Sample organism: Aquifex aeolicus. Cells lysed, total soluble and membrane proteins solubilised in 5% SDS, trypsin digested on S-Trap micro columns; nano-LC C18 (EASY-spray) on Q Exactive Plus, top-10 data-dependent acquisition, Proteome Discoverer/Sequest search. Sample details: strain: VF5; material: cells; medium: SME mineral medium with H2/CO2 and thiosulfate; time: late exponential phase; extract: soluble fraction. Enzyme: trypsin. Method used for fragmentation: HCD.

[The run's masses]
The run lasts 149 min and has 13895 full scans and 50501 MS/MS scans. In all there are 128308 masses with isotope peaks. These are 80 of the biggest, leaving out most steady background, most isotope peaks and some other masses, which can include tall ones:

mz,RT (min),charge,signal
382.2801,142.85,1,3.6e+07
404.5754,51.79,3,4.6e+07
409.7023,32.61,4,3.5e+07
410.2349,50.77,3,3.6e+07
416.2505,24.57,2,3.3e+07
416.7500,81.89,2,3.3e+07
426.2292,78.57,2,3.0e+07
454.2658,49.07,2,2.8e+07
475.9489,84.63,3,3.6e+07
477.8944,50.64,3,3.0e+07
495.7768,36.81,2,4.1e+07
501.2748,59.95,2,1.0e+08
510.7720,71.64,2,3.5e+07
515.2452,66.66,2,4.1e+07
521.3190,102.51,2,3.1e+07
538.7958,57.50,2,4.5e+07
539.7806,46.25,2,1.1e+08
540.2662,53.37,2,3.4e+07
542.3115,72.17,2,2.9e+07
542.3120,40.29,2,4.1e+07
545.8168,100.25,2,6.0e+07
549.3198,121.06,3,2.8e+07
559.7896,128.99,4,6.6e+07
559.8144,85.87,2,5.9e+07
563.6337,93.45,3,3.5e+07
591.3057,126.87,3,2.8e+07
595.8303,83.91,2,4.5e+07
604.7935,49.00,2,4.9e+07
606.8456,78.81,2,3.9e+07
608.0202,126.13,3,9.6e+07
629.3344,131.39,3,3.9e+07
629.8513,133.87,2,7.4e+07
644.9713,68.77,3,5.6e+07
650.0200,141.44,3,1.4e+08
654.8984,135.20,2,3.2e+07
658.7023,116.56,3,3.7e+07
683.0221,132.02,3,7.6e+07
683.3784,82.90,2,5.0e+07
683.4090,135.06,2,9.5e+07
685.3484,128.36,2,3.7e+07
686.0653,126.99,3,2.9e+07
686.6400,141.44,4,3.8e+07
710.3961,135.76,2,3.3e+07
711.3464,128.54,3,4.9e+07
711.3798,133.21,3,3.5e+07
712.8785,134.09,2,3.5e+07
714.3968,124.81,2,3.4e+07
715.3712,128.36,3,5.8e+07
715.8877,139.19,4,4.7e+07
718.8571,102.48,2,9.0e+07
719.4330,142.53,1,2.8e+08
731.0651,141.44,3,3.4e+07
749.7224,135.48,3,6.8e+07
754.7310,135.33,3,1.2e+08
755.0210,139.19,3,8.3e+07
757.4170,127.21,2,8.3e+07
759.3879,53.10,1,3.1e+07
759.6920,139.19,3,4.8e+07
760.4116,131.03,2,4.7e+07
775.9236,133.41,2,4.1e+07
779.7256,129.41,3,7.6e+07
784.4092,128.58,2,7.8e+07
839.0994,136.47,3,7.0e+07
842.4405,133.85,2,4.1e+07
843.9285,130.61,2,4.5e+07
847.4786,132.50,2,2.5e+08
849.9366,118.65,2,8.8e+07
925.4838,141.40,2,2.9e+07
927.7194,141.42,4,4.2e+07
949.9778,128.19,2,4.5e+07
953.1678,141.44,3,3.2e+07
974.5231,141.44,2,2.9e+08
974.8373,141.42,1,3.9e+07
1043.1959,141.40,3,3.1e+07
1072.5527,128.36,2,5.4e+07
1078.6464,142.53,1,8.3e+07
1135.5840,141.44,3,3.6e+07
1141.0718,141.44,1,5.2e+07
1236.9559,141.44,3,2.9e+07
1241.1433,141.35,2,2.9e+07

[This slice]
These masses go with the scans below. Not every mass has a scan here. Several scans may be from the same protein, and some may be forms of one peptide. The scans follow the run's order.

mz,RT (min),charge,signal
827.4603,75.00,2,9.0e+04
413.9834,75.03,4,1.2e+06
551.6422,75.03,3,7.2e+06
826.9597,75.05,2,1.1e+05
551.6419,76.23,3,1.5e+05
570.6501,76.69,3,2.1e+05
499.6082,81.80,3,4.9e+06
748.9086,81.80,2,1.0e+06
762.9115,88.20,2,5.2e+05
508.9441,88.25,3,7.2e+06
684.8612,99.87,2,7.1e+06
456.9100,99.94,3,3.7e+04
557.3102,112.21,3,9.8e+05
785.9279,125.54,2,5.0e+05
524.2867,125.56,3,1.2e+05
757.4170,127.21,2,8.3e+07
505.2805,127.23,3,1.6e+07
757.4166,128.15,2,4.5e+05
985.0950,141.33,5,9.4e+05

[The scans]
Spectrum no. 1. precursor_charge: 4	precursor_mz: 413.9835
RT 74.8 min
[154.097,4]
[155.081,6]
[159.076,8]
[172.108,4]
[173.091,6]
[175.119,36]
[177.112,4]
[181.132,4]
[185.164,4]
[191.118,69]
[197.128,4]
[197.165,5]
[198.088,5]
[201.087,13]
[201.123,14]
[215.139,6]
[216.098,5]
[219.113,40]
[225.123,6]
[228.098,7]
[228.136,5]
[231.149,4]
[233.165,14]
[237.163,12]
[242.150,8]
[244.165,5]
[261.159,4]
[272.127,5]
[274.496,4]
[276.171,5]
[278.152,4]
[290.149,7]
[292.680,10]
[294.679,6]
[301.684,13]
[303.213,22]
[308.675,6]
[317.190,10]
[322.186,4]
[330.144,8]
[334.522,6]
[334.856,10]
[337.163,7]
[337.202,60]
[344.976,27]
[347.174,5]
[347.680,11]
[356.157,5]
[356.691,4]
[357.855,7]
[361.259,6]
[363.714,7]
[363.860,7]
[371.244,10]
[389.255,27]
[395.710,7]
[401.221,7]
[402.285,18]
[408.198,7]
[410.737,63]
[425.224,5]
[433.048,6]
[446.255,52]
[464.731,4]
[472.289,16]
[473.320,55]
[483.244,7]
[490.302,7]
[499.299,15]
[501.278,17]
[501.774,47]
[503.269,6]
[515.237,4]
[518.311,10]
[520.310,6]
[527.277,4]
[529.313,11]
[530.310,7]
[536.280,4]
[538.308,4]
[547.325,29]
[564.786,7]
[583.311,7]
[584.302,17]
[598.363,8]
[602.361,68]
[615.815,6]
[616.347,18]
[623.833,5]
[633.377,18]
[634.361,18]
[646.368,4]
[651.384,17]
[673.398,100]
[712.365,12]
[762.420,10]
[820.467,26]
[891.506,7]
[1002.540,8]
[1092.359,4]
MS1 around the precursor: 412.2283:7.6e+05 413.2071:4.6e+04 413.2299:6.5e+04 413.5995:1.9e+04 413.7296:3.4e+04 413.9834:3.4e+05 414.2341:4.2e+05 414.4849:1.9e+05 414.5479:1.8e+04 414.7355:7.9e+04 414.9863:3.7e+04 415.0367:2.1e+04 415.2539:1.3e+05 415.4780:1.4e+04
Possible identities:
  KFITGSQAFAEAVKR - almost certain, 99%
Protein: Ferredoxin oxidoreductase alpha subunit (forA2, O67229)
Peak labels: 175.119 y1, 303.213 y2, 402.285 y3, 473.320 y4, 237.163 y4(2+), 602.361 y5, 301.684 y5(2+), 673.398 y6, 337.202 y6(2+), 820.467 y7, 410.737 y7(2+), 891.506 y8, 446.255 y8(2+), 276.171 b2, 389.255 b3, 490.302 b4, 547.325 b5, 634.361 b6, 762.420 b7, 292.680 y5-H2O(2+), 1002.540 y9-NH3, 501.278 y9-H2O(2+), 501.774 y9-NH3(2+), 623.833 y12-H2O(2+), 371.244 b3-H2O, 472.289 b4-H2O, 529.313 b5-H2O, 616.347 b6-H2O, 308.675 b6-H2O(2+), 361.259 a3, 159.076 int. TG, 173.091 int. AE-CO, 191.118 int. AF-CO, 197.128 int. IT-H2O, 198.088 int. SQ-H2O, 201.087 int. AE, 215.139 int. IT, 216.098 int. SQ, 219.113 int. AF, 233.165 int. FI-CO, 261.159 int. FI, 290.149 int. AFA, 347.174 int. QAF

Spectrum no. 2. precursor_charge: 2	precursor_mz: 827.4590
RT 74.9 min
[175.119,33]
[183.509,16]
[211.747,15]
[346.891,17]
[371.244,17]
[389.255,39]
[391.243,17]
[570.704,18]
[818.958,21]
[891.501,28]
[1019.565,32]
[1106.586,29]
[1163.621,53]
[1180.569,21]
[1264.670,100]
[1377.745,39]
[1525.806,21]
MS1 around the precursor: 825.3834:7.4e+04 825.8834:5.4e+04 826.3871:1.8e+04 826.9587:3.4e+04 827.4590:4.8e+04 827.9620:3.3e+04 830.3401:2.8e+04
Possible identities:
  KFITGSQAFAEAVKR at M+1 - almost certain, 98%
Protein: Ferredoxin oxidoreductase alpha subunit (forA2, O67229)
Peak labels: 175.119 y1, 891.501 y8, 1019.565 y9, 1106.586 y10, 1163.621 y11, 1264.670 y12, 1377.745 y13, 389.255 b3, 371.244 b3-H2O

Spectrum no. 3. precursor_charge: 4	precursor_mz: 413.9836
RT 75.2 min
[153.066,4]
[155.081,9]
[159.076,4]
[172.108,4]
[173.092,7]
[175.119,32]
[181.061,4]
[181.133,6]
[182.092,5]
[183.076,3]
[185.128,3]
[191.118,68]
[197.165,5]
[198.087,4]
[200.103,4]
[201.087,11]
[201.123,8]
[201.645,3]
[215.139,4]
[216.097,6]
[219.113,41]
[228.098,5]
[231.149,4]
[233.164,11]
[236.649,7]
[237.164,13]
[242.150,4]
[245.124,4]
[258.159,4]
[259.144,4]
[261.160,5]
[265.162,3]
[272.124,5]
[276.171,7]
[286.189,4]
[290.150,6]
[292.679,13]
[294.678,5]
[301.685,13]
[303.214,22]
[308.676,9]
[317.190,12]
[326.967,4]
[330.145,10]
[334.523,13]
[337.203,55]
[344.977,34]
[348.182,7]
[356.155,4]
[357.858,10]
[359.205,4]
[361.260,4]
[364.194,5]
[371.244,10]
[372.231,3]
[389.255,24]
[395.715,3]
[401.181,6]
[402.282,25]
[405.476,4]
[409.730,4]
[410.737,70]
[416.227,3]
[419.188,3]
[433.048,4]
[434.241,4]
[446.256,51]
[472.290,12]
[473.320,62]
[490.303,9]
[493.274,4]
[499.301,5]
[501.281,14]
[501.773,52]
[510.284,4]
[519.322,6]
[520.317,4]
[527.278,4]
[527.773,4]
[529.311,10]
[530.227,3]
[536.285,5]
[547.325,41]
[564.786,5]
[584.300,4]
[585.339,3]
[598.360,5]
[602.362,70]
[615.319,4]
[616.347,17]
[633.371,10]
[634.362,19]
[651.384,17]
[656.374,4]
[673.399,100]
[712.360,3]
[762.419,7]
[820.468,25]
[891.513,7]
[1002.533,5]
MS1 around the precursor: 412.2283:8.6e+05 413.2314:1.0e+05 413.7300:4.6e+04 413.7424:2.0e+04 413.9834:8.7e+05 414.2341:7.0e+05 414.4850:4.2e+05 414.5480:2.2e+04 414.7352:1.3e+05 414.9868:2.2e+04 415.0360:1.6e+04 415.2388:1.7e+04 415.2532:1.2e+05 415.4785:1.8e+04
The same precursor as scan 1 and at about the same time. The peaks in common include that scan's y5, y5(2+), y6, y6(2+), y7, y7(2+), y8 and y8(2+).
Possible identities:
  KFITGSQAFAEAVKR - almost certain, 99%
Protein: Ferredoxin oxidoreductase alpha subunit (forA2, O67229)
Peak labels: 175.119 y1, 303.214 y2, 402.282 y3, 201.645 y3(2+), 473.320 y4, 237.164 y4(2+), 602.362 y5, 301.685 y5(2+), 673.399 y6, 337.203 y6(2+), 820.468 y7, 410.737 y7(2+), 891.513 y8, 446.256 y8(2+), 510.284 y9(2+), 276.171 b2, 389.255 b3, 490.303 b4, 547.325 b5, 634.362 b6, 762.419 b7, 286.189 y2-NH3, 585.339 y5-NH3, 292.679 y5-H2O(2+), 656.374 y6-NH3, 1002.533 y9-NH3, 501.281 y9-H2O(2+), 501.773 y9-NH3(2+), 258.159 b2-H2O, 259.144 b2-NH3, 371.244 b3-H2O, 372.231 b3-NH3, 472.290 b4-H2O, 236.649 b4-H2O(2+), 529.311 b5-H2O, 265.162 b5-H2O(2+), 616.347 b6-H2O, 308.676 b6-H2O(2+), 361.260 a3, 409.730 precursor-NH3(4+), 159.076 int. TG, 172.108 int. QA-CO, 173.092 int. AE-CO, 183.076 int. AE-H2O, 191.118 int. AF-CO, 198.087 int. SQ-H2O, 200.103 int. QA, 201.087 int. AE, 215.139 int. IT, 216.097 int. SQ, 219.113 int. AF, 233.164 int. FI-CO, 261.160 int. FI, 272.124 int. AEA, 290.150 int. AFA

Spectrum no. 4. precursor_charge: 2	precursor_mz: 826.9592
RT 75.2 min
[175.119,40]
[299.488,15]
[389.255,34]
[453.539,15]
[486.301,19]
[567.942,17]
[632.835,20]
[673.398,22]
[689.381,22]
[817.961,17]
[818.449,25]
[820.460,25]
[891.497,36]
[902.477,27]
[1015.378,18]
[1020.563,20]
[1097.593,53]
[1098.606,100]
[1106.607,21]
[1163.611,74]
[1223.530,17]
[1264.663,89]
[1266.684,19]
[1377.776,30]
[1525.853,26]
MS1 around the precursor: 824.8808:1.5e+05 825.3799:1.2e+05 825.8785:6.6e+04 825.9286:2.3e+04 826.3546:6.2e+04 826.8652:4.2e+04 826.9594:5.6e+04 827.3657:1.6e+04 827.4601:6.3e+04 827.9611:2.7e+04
Same neutral mass as scan 1, at another charge and at about the same time. The peaks in common include that scan's b3, y1, y6, y7 and y8.
Possible identities:
  KFITGSQAFAEAVKR - almost certain, 99%
Protein: Ferredoxin oxidoreductase alpha subunit (forA2, O67229)
Peak labels: 175.119 y1, 673.398 y6, 820.460 y7, 891.497 y8, 1106.607 y10, 1163.611 y11, 1264.663 y12, 632.835 y12(2+), 1377.776 y13, 689.381 y13(2+), 389.255 b3, 817.961 precursor-H2O(2+), 818.449 precursor-NH3(2+)

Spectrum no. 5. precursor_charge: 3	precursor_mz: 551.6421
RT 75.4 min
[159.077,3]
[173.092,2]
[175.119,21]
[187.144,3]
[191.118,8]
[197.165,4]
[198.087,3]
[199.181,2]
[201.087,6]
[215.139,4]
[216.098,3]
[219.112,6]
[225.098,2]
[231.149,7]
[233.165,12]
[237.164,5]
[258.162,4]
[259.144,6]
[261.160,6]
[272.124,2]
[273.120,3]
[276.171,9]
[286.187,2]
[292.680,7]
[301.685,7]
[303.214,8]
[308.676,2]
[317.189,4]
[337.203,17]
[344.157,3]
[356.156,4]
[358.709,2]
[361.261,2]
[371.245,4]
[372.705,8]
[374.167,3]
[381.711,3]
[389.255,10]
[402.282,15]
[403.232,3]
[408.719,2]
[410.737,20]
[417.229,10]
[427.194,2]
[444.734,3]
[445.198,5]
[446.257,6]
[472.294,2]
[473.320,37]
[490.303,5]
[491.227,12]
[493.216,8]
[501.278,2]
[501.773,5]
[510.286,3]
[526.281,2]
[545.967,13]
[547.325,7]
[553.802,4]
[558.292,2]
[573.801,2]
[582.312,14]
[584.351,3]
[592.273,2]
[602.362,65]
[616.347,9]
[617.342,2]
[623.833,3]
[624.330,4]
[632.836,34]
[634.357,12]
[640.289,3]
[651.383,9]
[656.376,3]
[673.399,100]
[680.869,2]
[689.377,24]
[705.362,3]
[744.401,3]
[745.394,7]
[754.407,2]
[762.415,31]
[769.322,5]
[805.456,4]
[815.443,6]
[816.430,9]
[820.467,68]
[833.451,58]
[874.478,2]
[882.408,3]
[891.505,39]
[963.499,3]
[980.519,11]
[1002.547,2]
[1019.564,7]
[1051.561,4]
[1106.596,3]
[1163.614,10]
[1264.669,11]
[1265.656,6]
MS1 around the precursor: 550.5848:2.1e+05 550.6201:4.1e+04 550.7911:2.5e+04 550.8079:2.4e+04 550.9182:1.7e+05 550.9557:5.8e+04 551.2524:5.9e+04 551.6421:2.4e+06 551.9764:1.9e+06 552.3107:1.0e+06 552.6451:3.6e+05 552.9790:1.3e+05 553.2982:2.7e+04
The same neutral mass as scan 1, in a different charge state. Shared peaks include scan 1's y5, y5(2+), y6, y6(2+), y7, y7(2+), y8 and y8(2+).
Possible identities:
  KFITGSQAFAEAVKR - almost certain, 99%
Protein: Ferredoxin oxidoreductase alpha subunit (forA2, O67229)
Peak labels: 175.119 y1, 303.214 y2, 402.282 y3, 473.320 y4, 237.164 y4(2+), 602.362 y5, 301.685 y5(2+), 673.399 y6, 337.203 y6(2+), 820.467 y7, 410.737 y7(2+), 891.505 y8, 446.257 y8(2+), 1019.564 y9, 510.286 y9(2+), 1106.596 y10, 553.802 y10(2+), 1163.614 y11, 582.312 y11(2+), 1264.669 y12, 632.836 y12(2+), 689.377 y13(2+), 276.171 b2, 389.255 b3, 490.303 b4, 547.325 b5, 634.357 b6, 762.415 b7, 381.711 b7(2+), 833.451 b8, 417.229 b8(2+), 980.519 b9, 1051.561 b10, 526.281 b10(2+), 286.187 y2-NH3, 584.351 y5-H2O, 292.680 y5-H2O(2+), 656.376 y6-NH3, 874.478 y8-NH3, 501.278 y9-H2O(2+), 501.773 y9-NH3(2+), 573.801 y11-NH3(2+), 623.833 y12-H2O(2+), 680.869 y13-NH3(2+), 258.162 b2-H2O, 259.144 b2-NH3, 371.245 b3-H2O, 472.294 b4-H2O, 616.347 b6-H2O, 308.676 b6-H2O(2+), 744.401 b7-H2O, 745.394 b7-NH3, 372.705 b7-H2O(2+), 815.443 b8-H2O, 816.430 b8-NH3, 408.719 b8-NH3(2+), 963.499 b9-NH3, 361.261 a3, 805.456 a8, 545.967 precursor-NH3(3+), 159.077 int. TG, 173.092 int. AE-CO, 187.144 int. IT-CO, 191.118 int. AF-CO, 198.087 int. SQ-H2O, 201.087 int. AE, 215.139 int. IT, 216.098 int. SQ, 219.112 int. AF, 233.165 int. FI-CO, 261.160 int. FI, 272.124 int. AEA, 273.120 int. GSQ, 344.157 int. GSQA, 374.167 int. TGSQ, 624.330 y12-H2O(2+) isotope

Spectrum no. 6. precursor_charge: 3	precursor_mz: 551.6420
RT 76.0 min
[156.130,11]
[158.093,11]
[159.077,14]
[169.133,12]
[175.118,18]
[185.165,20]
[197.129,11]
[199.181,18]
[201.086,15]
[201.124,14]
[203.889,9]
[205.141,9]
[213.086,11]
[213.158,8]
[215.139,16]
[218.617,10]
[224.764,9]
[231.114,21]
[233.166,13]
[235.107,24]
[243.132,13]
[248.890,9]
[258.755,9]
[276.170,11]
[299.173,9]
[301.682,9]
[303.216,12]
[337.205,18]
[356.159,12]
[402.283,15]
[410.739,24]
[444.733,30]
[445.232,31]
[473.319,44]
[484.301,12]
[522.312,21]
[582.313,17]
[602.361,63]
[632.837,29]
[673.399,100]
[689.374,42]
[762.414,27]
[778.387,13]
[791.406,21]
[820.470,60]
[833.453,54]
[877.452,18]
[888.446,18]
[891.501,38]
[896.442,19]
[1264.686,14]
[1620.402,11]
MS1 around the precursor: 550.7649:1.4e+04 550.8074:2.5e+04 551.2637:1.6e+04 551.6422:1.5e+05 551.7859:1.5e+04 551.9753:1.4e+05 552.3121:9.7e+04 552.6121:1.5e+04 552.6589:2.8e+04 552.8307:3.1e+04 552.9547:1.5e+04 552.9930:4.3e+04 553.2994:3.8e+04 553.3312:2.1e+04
The same precursor as scan 5. The peaks in common include that scan's y6, y6(2+), y7, y7(2+), y8, y11(2+), y12(2+) and y13(2+).
Possible identities:
  KFITGSQAFAEAVKR - almost certain, 99%
Protein: Ferredoxin oxidoreductase alpha subunit (forA2, O67229)
Peak labels: 175.118 y1, 303.216 y2, 402.283 y3, 473.319 y4, 602.361 y5, 301.682 y5(2+), 673.399 y6, 337.205 y6(2+), 820.470 y7, 410.739 y7(2+), 891.501 y8, 582.313 y11(2+), 632.837 y12(2+), 689.374 y13(2+), 276.170 b2, 762.414 b7, 833.453 b8, 158.093 y1-NH3, 159.077 int. TG, 197.129 int. IT-H2O, 201.086 int. AE, 215.139 int. IT

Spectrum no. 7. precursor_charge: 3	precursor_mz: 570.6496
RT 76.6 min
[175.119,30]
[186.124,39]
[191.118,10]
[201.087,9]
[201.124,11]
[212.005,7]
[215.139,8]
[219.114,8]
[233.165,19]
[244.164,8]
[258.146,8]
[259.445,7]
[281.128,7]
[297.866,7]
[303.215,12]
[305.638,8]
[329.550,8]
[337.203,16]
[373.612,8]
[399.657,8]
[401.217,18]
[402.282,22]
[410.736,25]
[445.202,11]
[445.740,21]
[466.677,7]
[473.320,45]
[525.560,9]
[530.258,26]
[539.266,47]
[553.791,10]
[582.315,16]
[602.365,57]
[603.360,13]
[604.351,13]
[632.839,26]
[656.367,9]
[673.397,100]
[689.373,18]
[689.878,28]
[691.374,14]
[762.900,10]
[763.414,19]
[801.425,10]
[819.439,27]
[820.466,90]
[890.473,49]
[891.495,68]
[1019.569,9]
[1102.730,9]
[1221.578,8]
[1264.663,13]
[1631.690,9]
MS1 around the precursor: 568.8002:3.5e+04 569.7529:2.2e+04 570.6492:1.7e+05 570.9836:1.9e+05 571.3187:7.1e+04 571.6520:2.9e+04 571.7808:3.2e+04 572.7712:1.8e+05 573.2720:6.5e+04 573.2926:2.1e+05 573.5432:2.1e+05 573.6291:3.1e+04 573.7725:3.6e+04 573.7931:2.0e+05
Against scan 3, the neutral mass is about 57.02 Da heavier. Recurring here: scan 3's y3, y4, y5, y6, y6(2+), y7, y7(2+) and y8. Moved by the same mass: that scan's b5 to 604.351, b6 to 691.374, b7 to 819.439.
Possible identities:
  (cam)-KFITGSQAFAEAVKR - more likely than not, 80%
  K(cam)FITGSQAFAEAVKR - less likely, 5%
Protein: Ferredoxin oxidoreductase alpha subunit (forA2, O67229)
Peak labels (first sequence): 175.119 y1, 303.215 y2, 402.282 y3, 473.320 y4, 602.365 y5, 673.397 y6, 337.203 y6(2+), 820.466 y7, 410.736 y7(2+), 891.495 y8, 1019.569 y9, 553.791 y10(2+), 582.315 y11(2+), 1264.663 y12, 632.839 y12(2+), 689.373 y13(2+), 762.900 y14(2+), 186.124 b1, 604.351 b5, 691.374 b6, 819.439 b7, 890.473 b8, 445.740 b8(2+), 656.367 y6-NH3, 801.425 b7-H2O, 401.217 b7-H2O(2+), 191.118 int. AF-CO, 201.087 int. AE, 215.139 int. IT, 219.114 int. AF, 689.878 y13(2+) isotope

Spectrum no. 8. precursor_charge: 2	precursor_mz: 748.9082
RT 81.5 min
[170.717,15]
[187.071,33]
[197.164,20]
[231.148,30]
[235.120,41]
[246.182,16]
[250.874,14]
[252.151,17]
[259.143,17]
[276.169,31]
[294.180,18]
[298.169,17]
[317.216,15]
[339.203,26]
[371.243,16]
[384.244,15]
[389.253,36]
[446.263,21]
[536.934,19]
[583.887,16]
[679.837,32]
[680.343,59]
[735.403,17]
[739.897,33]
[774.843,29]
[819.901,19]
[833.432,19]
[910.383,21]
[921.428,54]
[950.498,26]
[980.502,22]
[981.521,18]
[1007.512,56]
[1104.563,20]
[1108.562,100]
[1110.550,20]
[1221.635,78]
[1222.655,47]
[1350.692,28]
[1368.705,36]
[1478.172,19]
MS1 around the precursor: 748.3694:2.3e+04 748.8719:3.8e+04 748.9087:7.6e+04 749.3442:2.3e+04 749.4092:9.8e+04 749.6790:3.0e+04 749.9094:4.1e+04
Against scan 4, the neutral mass is about 156.10 Da lighter. The peaks in common include scan 4's b3. Shifted by that mass: scan 4's y8 to 735.403 (y7 here), y10 to 950.498 (y9 here), y11 to 1007.512 (y10 here), y12 to 1108.562 (y11 here).
Possible identities:
  KFITGSQAFAEAVK - almost certain, 99%
Protein: Ferredoxin oxidoreductase alpha subunit (forA2, O67229)
Peak labels: 246.182 y2, 317.216 y3, 446.263 y4, 735.403 y7, 950.498 y9, 1007.512 y10, 1108.562 y11, 1221.635 y12, 1368.705 y13, 276.169 b2, 389.253 b3, 980.502 b9, 1350.692 b13, 259.143 b2-NH3, 371.243 b3-H2O, 739.897 precursor-H2O(2+)

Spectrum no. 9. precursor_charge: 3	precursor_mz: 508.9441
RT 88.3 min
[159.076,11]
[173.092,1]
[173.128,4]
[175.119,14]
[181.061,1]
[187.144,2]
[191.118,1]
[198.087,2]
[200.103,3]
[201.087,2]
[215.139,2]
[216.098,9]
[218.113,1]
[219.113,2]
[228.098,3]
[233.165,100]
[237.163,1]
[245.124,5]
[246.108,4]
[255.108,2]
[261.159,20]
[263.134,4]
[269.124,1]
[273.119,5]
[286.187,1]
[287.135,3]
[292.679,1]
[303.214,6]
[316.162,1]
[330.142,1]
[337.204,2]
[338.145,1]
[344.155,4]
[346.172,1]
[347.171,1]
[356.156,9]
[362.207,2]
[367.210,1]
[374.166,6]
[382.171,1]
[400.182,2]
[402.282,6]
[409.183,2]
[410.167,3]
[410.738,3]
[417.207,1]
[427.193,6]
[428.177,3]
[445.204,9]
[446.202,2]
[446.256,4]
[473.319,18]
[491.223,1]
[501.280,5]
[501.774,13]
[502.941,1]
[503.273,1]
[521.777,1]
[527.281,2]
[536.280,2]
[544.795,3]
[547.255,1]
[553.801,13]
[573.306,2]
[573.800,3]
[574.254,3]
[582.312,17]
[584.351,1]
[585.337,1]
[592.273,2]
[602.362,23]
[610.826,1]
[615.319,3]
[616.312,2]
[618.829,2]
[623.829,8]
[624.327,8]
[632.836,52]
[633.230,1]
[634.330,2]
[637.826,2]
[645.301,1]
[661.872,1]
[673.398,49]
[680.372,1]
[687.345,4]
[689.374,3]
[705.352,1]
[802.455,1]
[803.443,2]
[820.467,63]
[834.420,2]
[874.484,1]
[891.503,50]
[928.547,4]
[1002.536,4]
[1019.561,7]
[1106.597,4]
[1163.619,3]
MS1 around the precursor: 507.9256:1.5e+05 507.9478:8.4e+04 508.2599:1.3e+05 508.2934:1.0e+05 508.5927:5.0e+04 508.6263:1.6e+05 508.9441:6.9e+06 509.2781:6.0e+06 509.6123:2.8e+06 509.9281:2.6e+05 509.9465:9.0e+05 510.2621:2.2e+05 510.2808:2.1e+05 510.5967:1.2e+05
Relative to scan 4, this peptide measures about 128.09 Da lighter. The peaks in common include that scan's y1, y6, y7, y8, y10, y11, y12(2+) and y13(2+). Shifted by that mass: scan 4's b3 to 261.159 (b2 here).
Possible identities:
  FITGSQAFAEAVKR - almost certain, 99%
Protein: Ferredoxin oxidoreductase alpha subunit (forA2, O67229)
Peak labels: 175.119 y1, 303.214 y2, 402.282 y3, 473.319 y4, 237.163 y4(2+), 602.362 y5, 673.398 y6, 337.204 y6(2+), 820.467 y7, 410.738 y7(2+), 891.503 y8, 446.256 y8(2+), 1019.561 y9, 1106.597 y10, 553.801 y10(2+), 1163.619 y11, 582.312 y11(2+), 632.836 y12(2+), 689.374 y13(2+), 261.159 b2, 362.207 b3, 705.352 b7, 286.187 y2-NH3, 584.351 y5-H2O, 585.337 y5-NH3, 292.679 y5-H2O(2+), 802.455 y7-H2O, 803.443 y7-NH3, 874.484 y8-NH3, 1002.536 y9-NH3, 501.280 y9-H2O(2+), 501.774 y9-NH3(2+), 544.795 y10-H2O(2+), 573.306 y11-H2O(2+), 573.800 y11-NH3(2+), 623.829 y12-H2O(2+), 624.327 y12-NH3(2+), 680.372 y13-H2O(2+), 616.312 b6-H2O, 687.345 b7-H2O, 834.420 b8-H2O, 233.165 a2, 502.941 precursor-H2O(3+), 503.273 precursor-NH3(3+), 159.076 int. TG, 173.092 int. AE-CO, 187.144 int. IT-CO, 191.118 int. AF-CO, 198.087 int. SQ-H2O, 200.103 int. QA, 201.087 int. AE, 215.139 int. IT, 216.098 int. SQ, 219.113 int. AF, 228.098 int. TGS-H2O, 246.108 int. TGS, 255.108 int. GSQ-H2O, 269.124 int. SQA-H2O, 273.119 int. GSQ, 287.135 int. SQA, 344.155 int. GSQA, 347.171 int. QAF, 374.166 int. TGSQ

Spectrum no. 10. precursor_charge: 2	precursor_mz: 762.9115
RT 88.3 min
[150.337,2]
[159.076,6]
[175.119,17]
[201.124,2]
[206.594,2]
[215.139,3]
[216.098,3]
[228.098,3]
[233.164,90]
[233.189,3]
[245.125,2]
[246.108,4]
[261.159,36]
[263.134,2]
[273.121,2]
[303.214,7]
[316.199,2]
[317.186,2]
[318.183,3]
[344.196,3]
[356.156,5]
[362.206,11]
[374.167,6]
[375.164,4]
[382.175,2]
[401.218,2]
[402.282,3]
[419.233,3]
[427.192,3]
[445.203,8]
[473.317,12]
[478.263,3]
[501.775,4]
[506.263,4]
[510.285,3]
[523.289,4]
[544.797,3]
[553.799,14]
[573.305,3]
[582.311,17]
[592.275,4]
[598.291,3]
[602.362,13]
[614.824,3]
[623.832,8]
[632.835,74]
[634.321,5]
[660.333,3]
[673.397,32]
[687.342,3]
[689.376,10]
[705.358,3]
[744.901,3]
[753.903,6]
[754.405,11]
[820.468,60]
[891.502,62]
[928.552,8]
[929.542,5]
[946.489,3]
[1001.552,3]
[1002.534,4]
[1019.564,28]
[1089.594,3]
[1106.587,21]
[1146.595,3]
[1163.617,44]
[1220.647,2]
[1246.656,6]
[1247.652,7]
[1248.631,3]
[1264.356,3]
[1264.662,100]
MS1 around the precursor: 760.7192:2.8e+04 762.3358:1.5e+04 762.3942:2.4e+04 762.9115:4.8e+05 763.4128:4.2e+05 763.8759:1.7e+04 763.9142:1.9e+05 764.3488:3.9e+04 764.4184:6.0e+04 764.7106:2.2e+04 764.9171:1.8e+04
The same neutral mass as scan 9, in a different charge state and at about the same time. Recurring here: scan 9's y8, y9, y10, y10(2+), y11, y11(2+), y12(2+) and y13(2+).
Possible identities:
  FITGSQAFAEAVKR - almost certain, 99%
Protein: Ferredoxin oxidoreductase alpha subunit (forA2, O67229)
Peak labels: 175.119 y1, 303.214 y2, 402.282 y3, 473.317 y4, 602.362 y5, 673.397 y6, 820.468 y7, 891.502 y8, 1019.564 y9, 510.285 y9(2+), 1106.587 y10, 553.799 y10(2+), 1163.617 y11, 582.311 y11(2+), 1264.662 y12, 632.835 y12(2+), 689.376 y13(2+), 261.159 b2, 362.206 b3, 419.233 b4, 506.263 b5, 634.321 b6, 705.358 b7, 1001.552 y9-H2O, 1002.534 y9-NH3, 501.775 y9-NH3(2+), 544.797 y10-H2O(2+), 1146.595 y11-NH3, 573.305 y11-H2O(2+), 1246.656 y12-H2O, 623.832 y12-H2O(2+), 344.196 b3-H2O, 401.218 b4-H2O, 687.342 b7-H2O, 233.164 a2, 478.263 a5, 753.903 precursor-H2O(2+), 754.405 precursor-NH3(2+), 159.076 int. TG, 215.139 int. IT, 216.098 int. SQ, 228.098 int. TGS-H2O, 246.108 int. TGS, 273.121 int. GSQ, 374.167 int. TGSQ, 1247.652 y12-H2O isotope

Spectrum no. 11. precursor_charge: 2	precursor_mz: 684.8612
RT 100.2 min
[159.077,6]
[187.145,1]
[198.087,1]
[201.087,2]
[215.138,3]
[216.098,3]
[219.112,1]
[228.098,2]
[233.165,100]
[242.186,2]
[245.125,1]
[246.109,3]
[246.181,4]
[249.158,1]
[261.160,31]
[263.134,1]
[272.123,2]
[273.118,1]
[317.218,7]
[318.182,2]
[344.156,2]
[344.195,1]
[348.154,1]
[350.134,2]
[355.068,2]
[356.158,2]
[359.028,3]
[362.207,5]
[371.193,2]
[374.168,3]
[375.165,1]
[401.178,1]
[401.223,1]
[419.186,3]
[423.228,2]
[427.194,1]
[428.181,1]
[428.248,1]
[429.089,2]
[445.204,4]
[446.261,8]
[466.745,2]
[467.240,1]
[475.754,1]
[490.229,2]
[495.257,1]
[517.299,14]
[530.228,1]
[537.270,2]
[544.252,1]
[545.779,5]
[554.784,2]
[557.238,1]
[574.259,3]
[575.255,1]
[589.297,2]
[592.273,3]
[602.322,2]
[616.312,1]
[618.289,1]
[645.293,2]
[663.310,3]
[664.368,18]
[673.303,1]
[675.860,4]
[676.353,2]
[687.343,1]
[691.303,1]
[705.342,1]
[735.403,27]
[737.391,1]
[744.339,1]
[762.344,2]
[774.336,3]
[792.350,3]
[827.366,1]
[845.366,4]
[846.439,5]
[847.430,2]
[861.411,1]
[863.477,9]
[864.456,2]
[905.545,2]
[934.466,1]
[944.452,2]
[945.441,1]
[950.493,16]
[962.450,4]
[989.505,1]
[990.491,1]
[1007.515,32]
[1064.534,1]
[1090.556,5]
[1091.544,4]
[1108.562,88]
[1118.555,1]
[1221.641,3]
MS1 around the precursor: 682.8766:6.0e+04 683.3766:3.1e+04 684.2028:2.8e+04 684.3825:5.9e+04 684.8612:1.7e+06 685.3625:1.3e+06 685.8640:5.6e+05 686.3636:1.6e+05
Compared with scan 8, this peptide measures about 128.09 Da lighter. Recurring here: that scan's y2, y3, y4, y7, y9, y10, y11 and y12. Shifted by that mass: that scan's b3 to 261.160 (b2 here).
Possible identities:
  FITGSQAFAEAVK - almost certain, 99%
Protein: Ferredoxin oxidoreductase alpha subunit (forA2, O67229)
Peak labels: 246.181 y2, 317.218 y3, 446.261 y4, 517.299 y5, 664.368 y6, 735.403 y7, 950.493 y9, 475.754 y9(2+), 1007.515 y10, 1108.562 y11, 554.784 y11(2+), 1221.641 y12, 261.160 b2, 362.207 b3, 428.248 y4-H2O, 846.439 y8-NH3, 423.228 y8-H2O(2+), 466.745 y9-H2O(2+), 467.240 y9-NH3(2+), 989.505 y10-H2O, 990.491 y10-NH3, 495.257 y10-H2O(2+), 1090.556 y11-H2O, 1091.544 y11-NH3, 545.779 y11-H2O(2+), 602.322 y12-H2O(2+), 344.195 b3-H2O, 616.312 b6-H2O, 687.343 b7-H2O, 233.165 a2, 675.860 precursor-H2O(2+), 676.353 precursor-NH3(2+), 159.077 int. TG, 187.145 int. IT-CO, 198.087 int. SQ-H2O, 201.087 int. AE, 215.138 int. IT, 216.098 int. SQ, 219.112 int. AF, 228.098 int. TGS-H2O, 246.109 int. TGS, 272.123 int. AEA, 273.118 int. GSQ, 344.156 int. GSQA, 348.154 int. FAE, 371.193 int. AEAV, 374.168 int. TGSQ

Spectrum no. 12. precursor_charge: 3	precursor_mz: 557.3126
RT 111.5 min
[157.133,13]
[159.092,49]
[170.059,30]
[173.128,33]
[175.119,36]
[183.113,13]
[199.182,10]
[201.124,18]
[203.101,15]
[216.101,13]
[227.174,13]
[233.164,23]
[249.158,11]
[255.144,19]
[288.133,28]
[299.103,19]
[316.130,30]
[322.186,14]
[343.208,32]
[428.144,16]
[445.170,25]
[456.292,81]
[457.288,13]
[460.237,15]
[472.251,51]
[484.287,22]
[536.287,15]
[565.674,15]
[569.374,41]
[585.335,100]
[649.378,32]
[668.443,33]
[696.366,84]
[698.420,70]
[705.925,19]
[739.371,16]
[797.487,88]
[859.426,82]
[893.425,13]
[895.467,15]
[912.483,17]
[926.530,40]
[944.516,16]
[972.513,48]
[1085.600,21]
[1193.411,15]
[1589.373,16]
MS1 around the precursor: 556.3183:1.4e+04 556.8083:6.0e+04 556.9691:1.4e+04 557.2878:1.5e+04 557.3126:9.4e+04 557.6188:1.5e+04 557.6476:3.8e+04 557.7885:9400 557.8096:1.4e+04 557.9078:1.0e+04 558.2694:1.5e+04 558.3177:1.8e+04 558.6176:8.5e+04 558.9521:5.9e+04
Possible identities:
  RVVEPDYLLLEAPR - almost certain, 99%
Protein: Ferredoxin oxidoreductase alpha subunit (forA2, O67229)
Peak labels: 175.119 y1, 343.208 y3, 472.251 y4, 585.335 y5, 698.420 y6, 484.287 b4, 696.366 b6, 859.426 b7, 972.513 b8, 1085.600 b9, 255.144 y2-NH3, 456.292 a4, 944.516 a8, 199.182 int. LL-CO, 227.174 int. LL

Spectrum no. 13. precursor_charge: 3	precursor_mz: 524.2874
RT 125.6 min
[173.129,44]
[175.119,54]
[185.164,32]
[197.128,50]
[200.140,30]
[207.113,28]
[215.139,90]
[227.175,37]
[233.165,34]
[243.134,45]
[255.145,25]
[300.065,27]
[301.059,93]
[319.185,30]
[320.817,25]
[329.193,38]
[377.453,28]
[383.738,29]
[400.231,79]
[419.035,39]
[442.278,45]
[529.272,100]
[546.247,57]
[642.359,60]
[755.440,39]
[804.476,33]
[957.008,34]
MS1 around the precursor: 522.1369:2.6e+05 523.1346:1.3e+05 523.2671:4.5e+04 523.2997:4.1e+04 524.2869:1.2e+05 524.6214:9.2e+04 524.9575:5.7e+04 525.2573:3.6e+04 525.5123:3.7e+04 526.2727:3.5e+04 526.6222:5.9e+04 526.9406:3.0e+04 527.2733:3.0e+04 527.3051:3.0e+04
Possible identities: unidentified

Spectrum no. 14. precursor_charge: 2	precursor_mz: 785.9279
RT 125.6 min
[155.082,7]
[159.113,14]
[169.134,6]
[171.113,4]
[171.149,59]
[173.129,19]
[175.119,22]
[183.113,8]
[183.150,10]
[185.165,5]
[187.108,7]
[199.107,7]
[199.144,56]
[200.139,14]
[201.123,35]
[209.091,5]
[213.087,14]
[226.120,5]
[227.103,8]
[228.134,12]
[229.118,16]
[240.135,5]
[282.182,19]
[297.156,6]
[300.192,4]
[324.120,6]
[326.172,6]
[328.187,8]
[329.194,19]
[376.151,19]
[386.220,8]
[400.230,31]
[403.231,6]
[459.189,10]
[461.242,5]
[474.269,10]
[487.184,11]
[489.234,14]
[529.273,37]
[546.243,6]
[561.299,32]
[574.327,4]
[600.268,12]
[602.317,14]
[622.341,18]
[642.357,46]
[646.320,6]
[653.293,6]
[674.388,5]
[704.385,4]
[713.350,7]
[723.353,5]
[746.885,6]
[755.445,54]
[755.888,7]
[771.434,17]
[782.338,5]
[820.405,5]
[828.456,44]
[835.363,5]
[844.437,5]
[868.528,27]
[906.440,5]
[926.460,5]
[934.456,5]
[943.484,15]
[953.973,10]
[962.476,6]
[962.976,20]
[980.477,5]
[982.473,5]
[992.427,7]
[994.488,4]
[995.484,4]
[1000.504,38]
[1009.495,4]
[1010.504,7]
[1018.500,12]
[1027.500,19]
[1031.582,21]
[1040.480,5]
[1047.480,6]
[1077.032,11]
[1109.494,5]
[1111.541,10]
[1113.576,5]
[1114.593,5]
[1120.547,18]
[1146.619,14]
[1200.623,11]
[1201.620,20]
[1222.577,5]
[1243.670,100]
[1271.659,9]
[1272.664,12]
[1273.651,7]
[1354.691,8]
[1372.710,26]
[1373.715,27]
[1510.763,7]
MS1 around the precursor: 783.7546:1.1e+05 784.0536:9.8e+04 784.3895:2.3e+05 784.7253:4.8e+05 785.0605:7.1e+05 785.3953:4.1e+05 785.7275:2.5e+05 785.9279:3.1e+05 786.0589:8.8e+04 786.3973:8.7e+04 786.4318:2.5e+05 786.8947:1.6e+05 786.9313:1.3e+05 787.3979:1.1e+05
Possible identities: no reliable match

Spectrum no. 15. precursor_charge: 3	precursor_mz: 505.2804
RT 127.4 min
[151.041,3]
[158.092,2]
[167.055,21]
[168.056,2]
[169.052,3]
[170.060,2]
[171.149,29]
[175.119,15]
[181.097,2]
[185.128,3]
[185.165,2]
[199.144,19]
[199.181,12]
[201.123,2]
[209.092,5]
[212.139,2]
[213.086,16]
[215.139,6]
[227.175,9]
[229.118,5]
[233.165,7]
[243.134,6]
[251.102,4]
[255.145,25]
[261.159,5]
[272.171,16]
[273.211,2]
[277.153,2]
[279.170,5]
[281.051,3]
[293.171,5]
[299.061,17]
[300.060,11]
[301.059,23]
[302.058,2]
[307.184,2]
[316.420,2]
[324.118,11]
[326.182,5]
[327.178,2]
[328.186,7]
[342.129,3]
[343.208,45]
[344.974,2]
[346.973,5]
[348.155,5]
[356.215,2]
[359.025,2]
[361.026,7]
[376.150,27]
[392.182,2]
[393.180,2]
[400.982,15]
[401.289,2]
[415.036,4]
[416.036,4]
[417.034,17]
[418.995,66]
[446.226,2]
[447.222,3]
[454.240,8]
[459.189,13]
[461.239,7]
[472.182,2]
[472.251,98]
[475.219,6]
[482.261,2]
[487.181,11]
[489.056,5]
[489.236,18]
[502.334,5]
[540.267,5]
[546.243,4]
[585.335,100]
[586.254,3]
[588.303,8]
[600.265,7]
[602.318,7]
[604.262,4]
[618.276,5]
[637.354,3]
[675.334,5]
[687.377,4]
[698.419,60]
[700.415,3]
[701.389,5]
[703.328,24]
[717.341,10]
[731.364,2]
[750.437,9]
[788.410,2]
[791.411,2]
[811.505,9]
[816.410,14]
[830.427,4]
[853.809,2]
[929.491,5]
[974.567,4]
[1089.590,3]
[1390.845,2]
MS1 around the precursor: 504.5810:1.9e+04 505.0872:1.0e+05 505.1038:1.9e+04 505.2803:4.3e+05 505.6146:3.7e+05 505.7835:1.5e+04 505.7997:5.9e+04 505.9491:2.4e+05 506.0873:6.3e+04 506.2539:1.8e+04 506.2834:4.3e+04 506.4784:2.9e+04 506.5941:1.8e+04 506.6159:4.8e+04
Compared with scan 12, this peptide measures about 156.10 Da lighter. Recurring here: scan 12's y1, y3, y4, y5 and y6. Moved by the same mass: that scan's b4 to 328.186 (b3 here), b6 to 540.267 (b5 here), b7 to 703.328 (b6 here), b8 to 816.410 (b7 here), b9 to 929.491 (b8 here).
Possible identities:
  VVEPDYLLLEAPR - almost certain, 99%
Protein: Ferredoxin oxidoreductase alpha subunit (forA2, O67229)
Peak labels: 175.119 y1, 272.171 y2, 343.208 y3, 472.251 y4, 585.335 y5, 293.171 y5(2+), 698.419 y6, 811.505 y7, 974.567 y8, 1089.590 y9, 199.144 b2, 328.186 b3, 540.267 b5, 703.328 b6, 816.410 b7, 929.491 b8, 158.092 y1-NH3, 255.145 y2-NH3, 326.182 y3-NH3, 454.240 y4-H2O, 171.149 a2, 675.334 a6, 199.181 int. LL-CO, 201.123 int. VE-CO, 213.086 int. PD, 215.139 int. LE-CO, 227.175 int. LL, 229.118 int. VE, 243.134 int. LE, 277.153 int. YL, 324.118 int. EPD-H2O, 342.129 int. EPD, 356.215 int. LLE, 376.150 int. PDY, 392.182 int. DYL, 489.236 int. PDYL, 602.318 int. PDYLL

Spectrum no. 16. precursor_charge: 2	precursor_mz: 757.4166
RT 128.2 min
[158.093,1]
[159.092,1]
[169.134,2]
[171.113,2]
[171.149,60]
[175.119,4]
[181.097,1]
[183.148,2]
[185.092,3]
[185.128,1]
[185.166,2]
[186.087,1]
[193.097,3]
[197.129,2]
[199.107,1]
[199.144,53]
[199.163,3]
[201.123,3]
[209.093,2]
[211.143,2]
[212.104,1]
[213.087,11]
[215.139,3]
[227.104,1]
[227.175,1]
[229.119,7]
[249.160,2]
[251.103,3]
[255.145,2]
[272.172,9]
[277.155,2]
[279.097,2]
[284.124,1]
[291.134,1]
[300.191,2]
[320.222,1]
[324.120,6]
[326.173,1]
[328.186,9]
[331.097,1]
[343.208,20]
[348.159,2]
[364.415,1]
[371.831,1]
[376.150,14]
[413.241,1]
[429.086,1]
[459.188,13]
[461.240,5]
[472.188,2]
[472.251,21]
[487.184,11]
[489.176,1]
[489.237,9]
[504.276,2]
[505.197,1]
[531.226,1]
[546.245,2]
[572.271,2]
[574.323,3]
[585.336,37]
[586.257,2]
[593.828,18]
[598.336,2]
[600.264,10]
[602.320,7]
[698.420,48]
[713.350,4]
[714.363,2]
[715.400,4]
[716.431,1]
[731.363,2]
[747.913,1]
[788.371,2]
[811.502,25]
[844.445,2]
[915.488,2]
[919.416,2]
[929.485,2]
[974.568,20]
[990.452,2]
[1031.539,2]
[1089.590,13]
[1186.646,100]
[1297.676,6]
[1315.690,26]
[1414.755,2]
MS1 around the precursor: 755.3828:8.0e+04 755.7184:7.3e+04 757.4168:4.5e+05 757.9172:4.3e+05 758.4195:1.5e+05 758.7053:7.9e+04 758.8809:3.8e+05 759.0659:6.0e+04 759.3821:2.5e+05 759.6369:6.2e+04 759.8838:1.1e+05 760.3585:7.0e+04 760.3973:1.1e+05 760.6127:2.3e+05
The same neutral mass as scan 15, in a different charge state. Recurring here: scan 15's y2, y3, y4, y5, y6, y7, y8 and y9.
Possible identities:
  VVEPDYLLLEAPR - almost certain, 99%
Protein: Ferredoxin oxidoreductase alpha subunit (forA2, O67229)
Peak labels: 175.119 y1, 272.172 y2, 343.208 y3, 472.251 y4, 585.336 y5, 698.420 y6, 811.502 y7, 974.568 y8, 1089.590 y9, 1186.646 y10, 593.828 y10(2+), 1315.690 y11, 1414.755 y12, 199.144 b2, 328.186 b3, 158.093 y1-NH3, 255.145 y2-NH3, 1297.676 y11-H2O, 171.149 a2, 300.191 a3, 185.092 int. PD-CO, 199.107 int. EP-CO, 201.123 int. VE-CO, 209.093 int. EP-H2O, 213.087 int. PD, 227.104 int. EP, 227.175 int. LL, 229.119 int. VE, 249.160 int. YL-CO, 251.103 int. DY-CO, 277.155 int. YL, 279.097 int. DY, 326.173 int. VEP, 376.150 int. PDY, 489.237 int. PDYL, 602.320 int. PDYLL, 715.400 int. PDYLLL

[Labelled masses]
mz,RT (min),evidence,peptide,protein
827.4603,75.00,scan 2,KFITGSQAFAEAVKR at M+1,forA2
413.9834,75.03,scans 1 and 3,KFITGSQAFAEAVKR,forA2
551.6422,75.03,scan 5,KFITGSQAFAEAVKR,forA2
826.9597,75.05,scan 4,KFITGSQAFAEAVKR,forA2
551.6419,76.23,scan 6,KFITGSQAFAEAVKR,forA2
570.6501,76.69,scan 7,(cam)-KFITGSQAFAEAVKR (site uncertain),forA2
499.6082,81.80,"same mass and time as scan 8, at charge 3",KFITGSQAFAEAVK,forA2
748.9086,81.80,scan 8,KFITGSQAFAEAVK,forA2
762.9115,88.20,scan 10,FITGSQAFAEAVKR,forA2
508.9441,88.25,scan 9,FITGSQAFAEAVKR,forA2
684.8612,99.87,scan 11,FITGSQAFAEAVK,forA2
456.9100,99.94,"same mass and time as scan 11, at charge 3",FITGSQAFAEAVK,forA2
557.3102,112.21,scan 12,RVVEPDYLLLEAPR,forA2
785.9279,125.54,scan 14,unknown,-
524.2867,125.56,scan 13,unknown,-
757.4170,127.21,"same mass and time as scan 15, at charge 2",VVEPDYLLLEAPR,forA2
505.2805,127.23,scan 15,VVEPDYLLLEAPR,forA2
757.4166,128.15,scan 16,VVEPDYLLLEAPR,forA2
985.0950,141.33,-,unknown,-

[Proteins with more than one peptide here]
- Scans 1, 2, 3, 4, 5, 6, 7, 8, 9, 10, 11, 12, 15 and 16: 6 peptides of Ferredoxin oxidoreductase alpha subunit (forA2, O67229). These scans cover residues 5-18 and 21-35 of its 389 residues.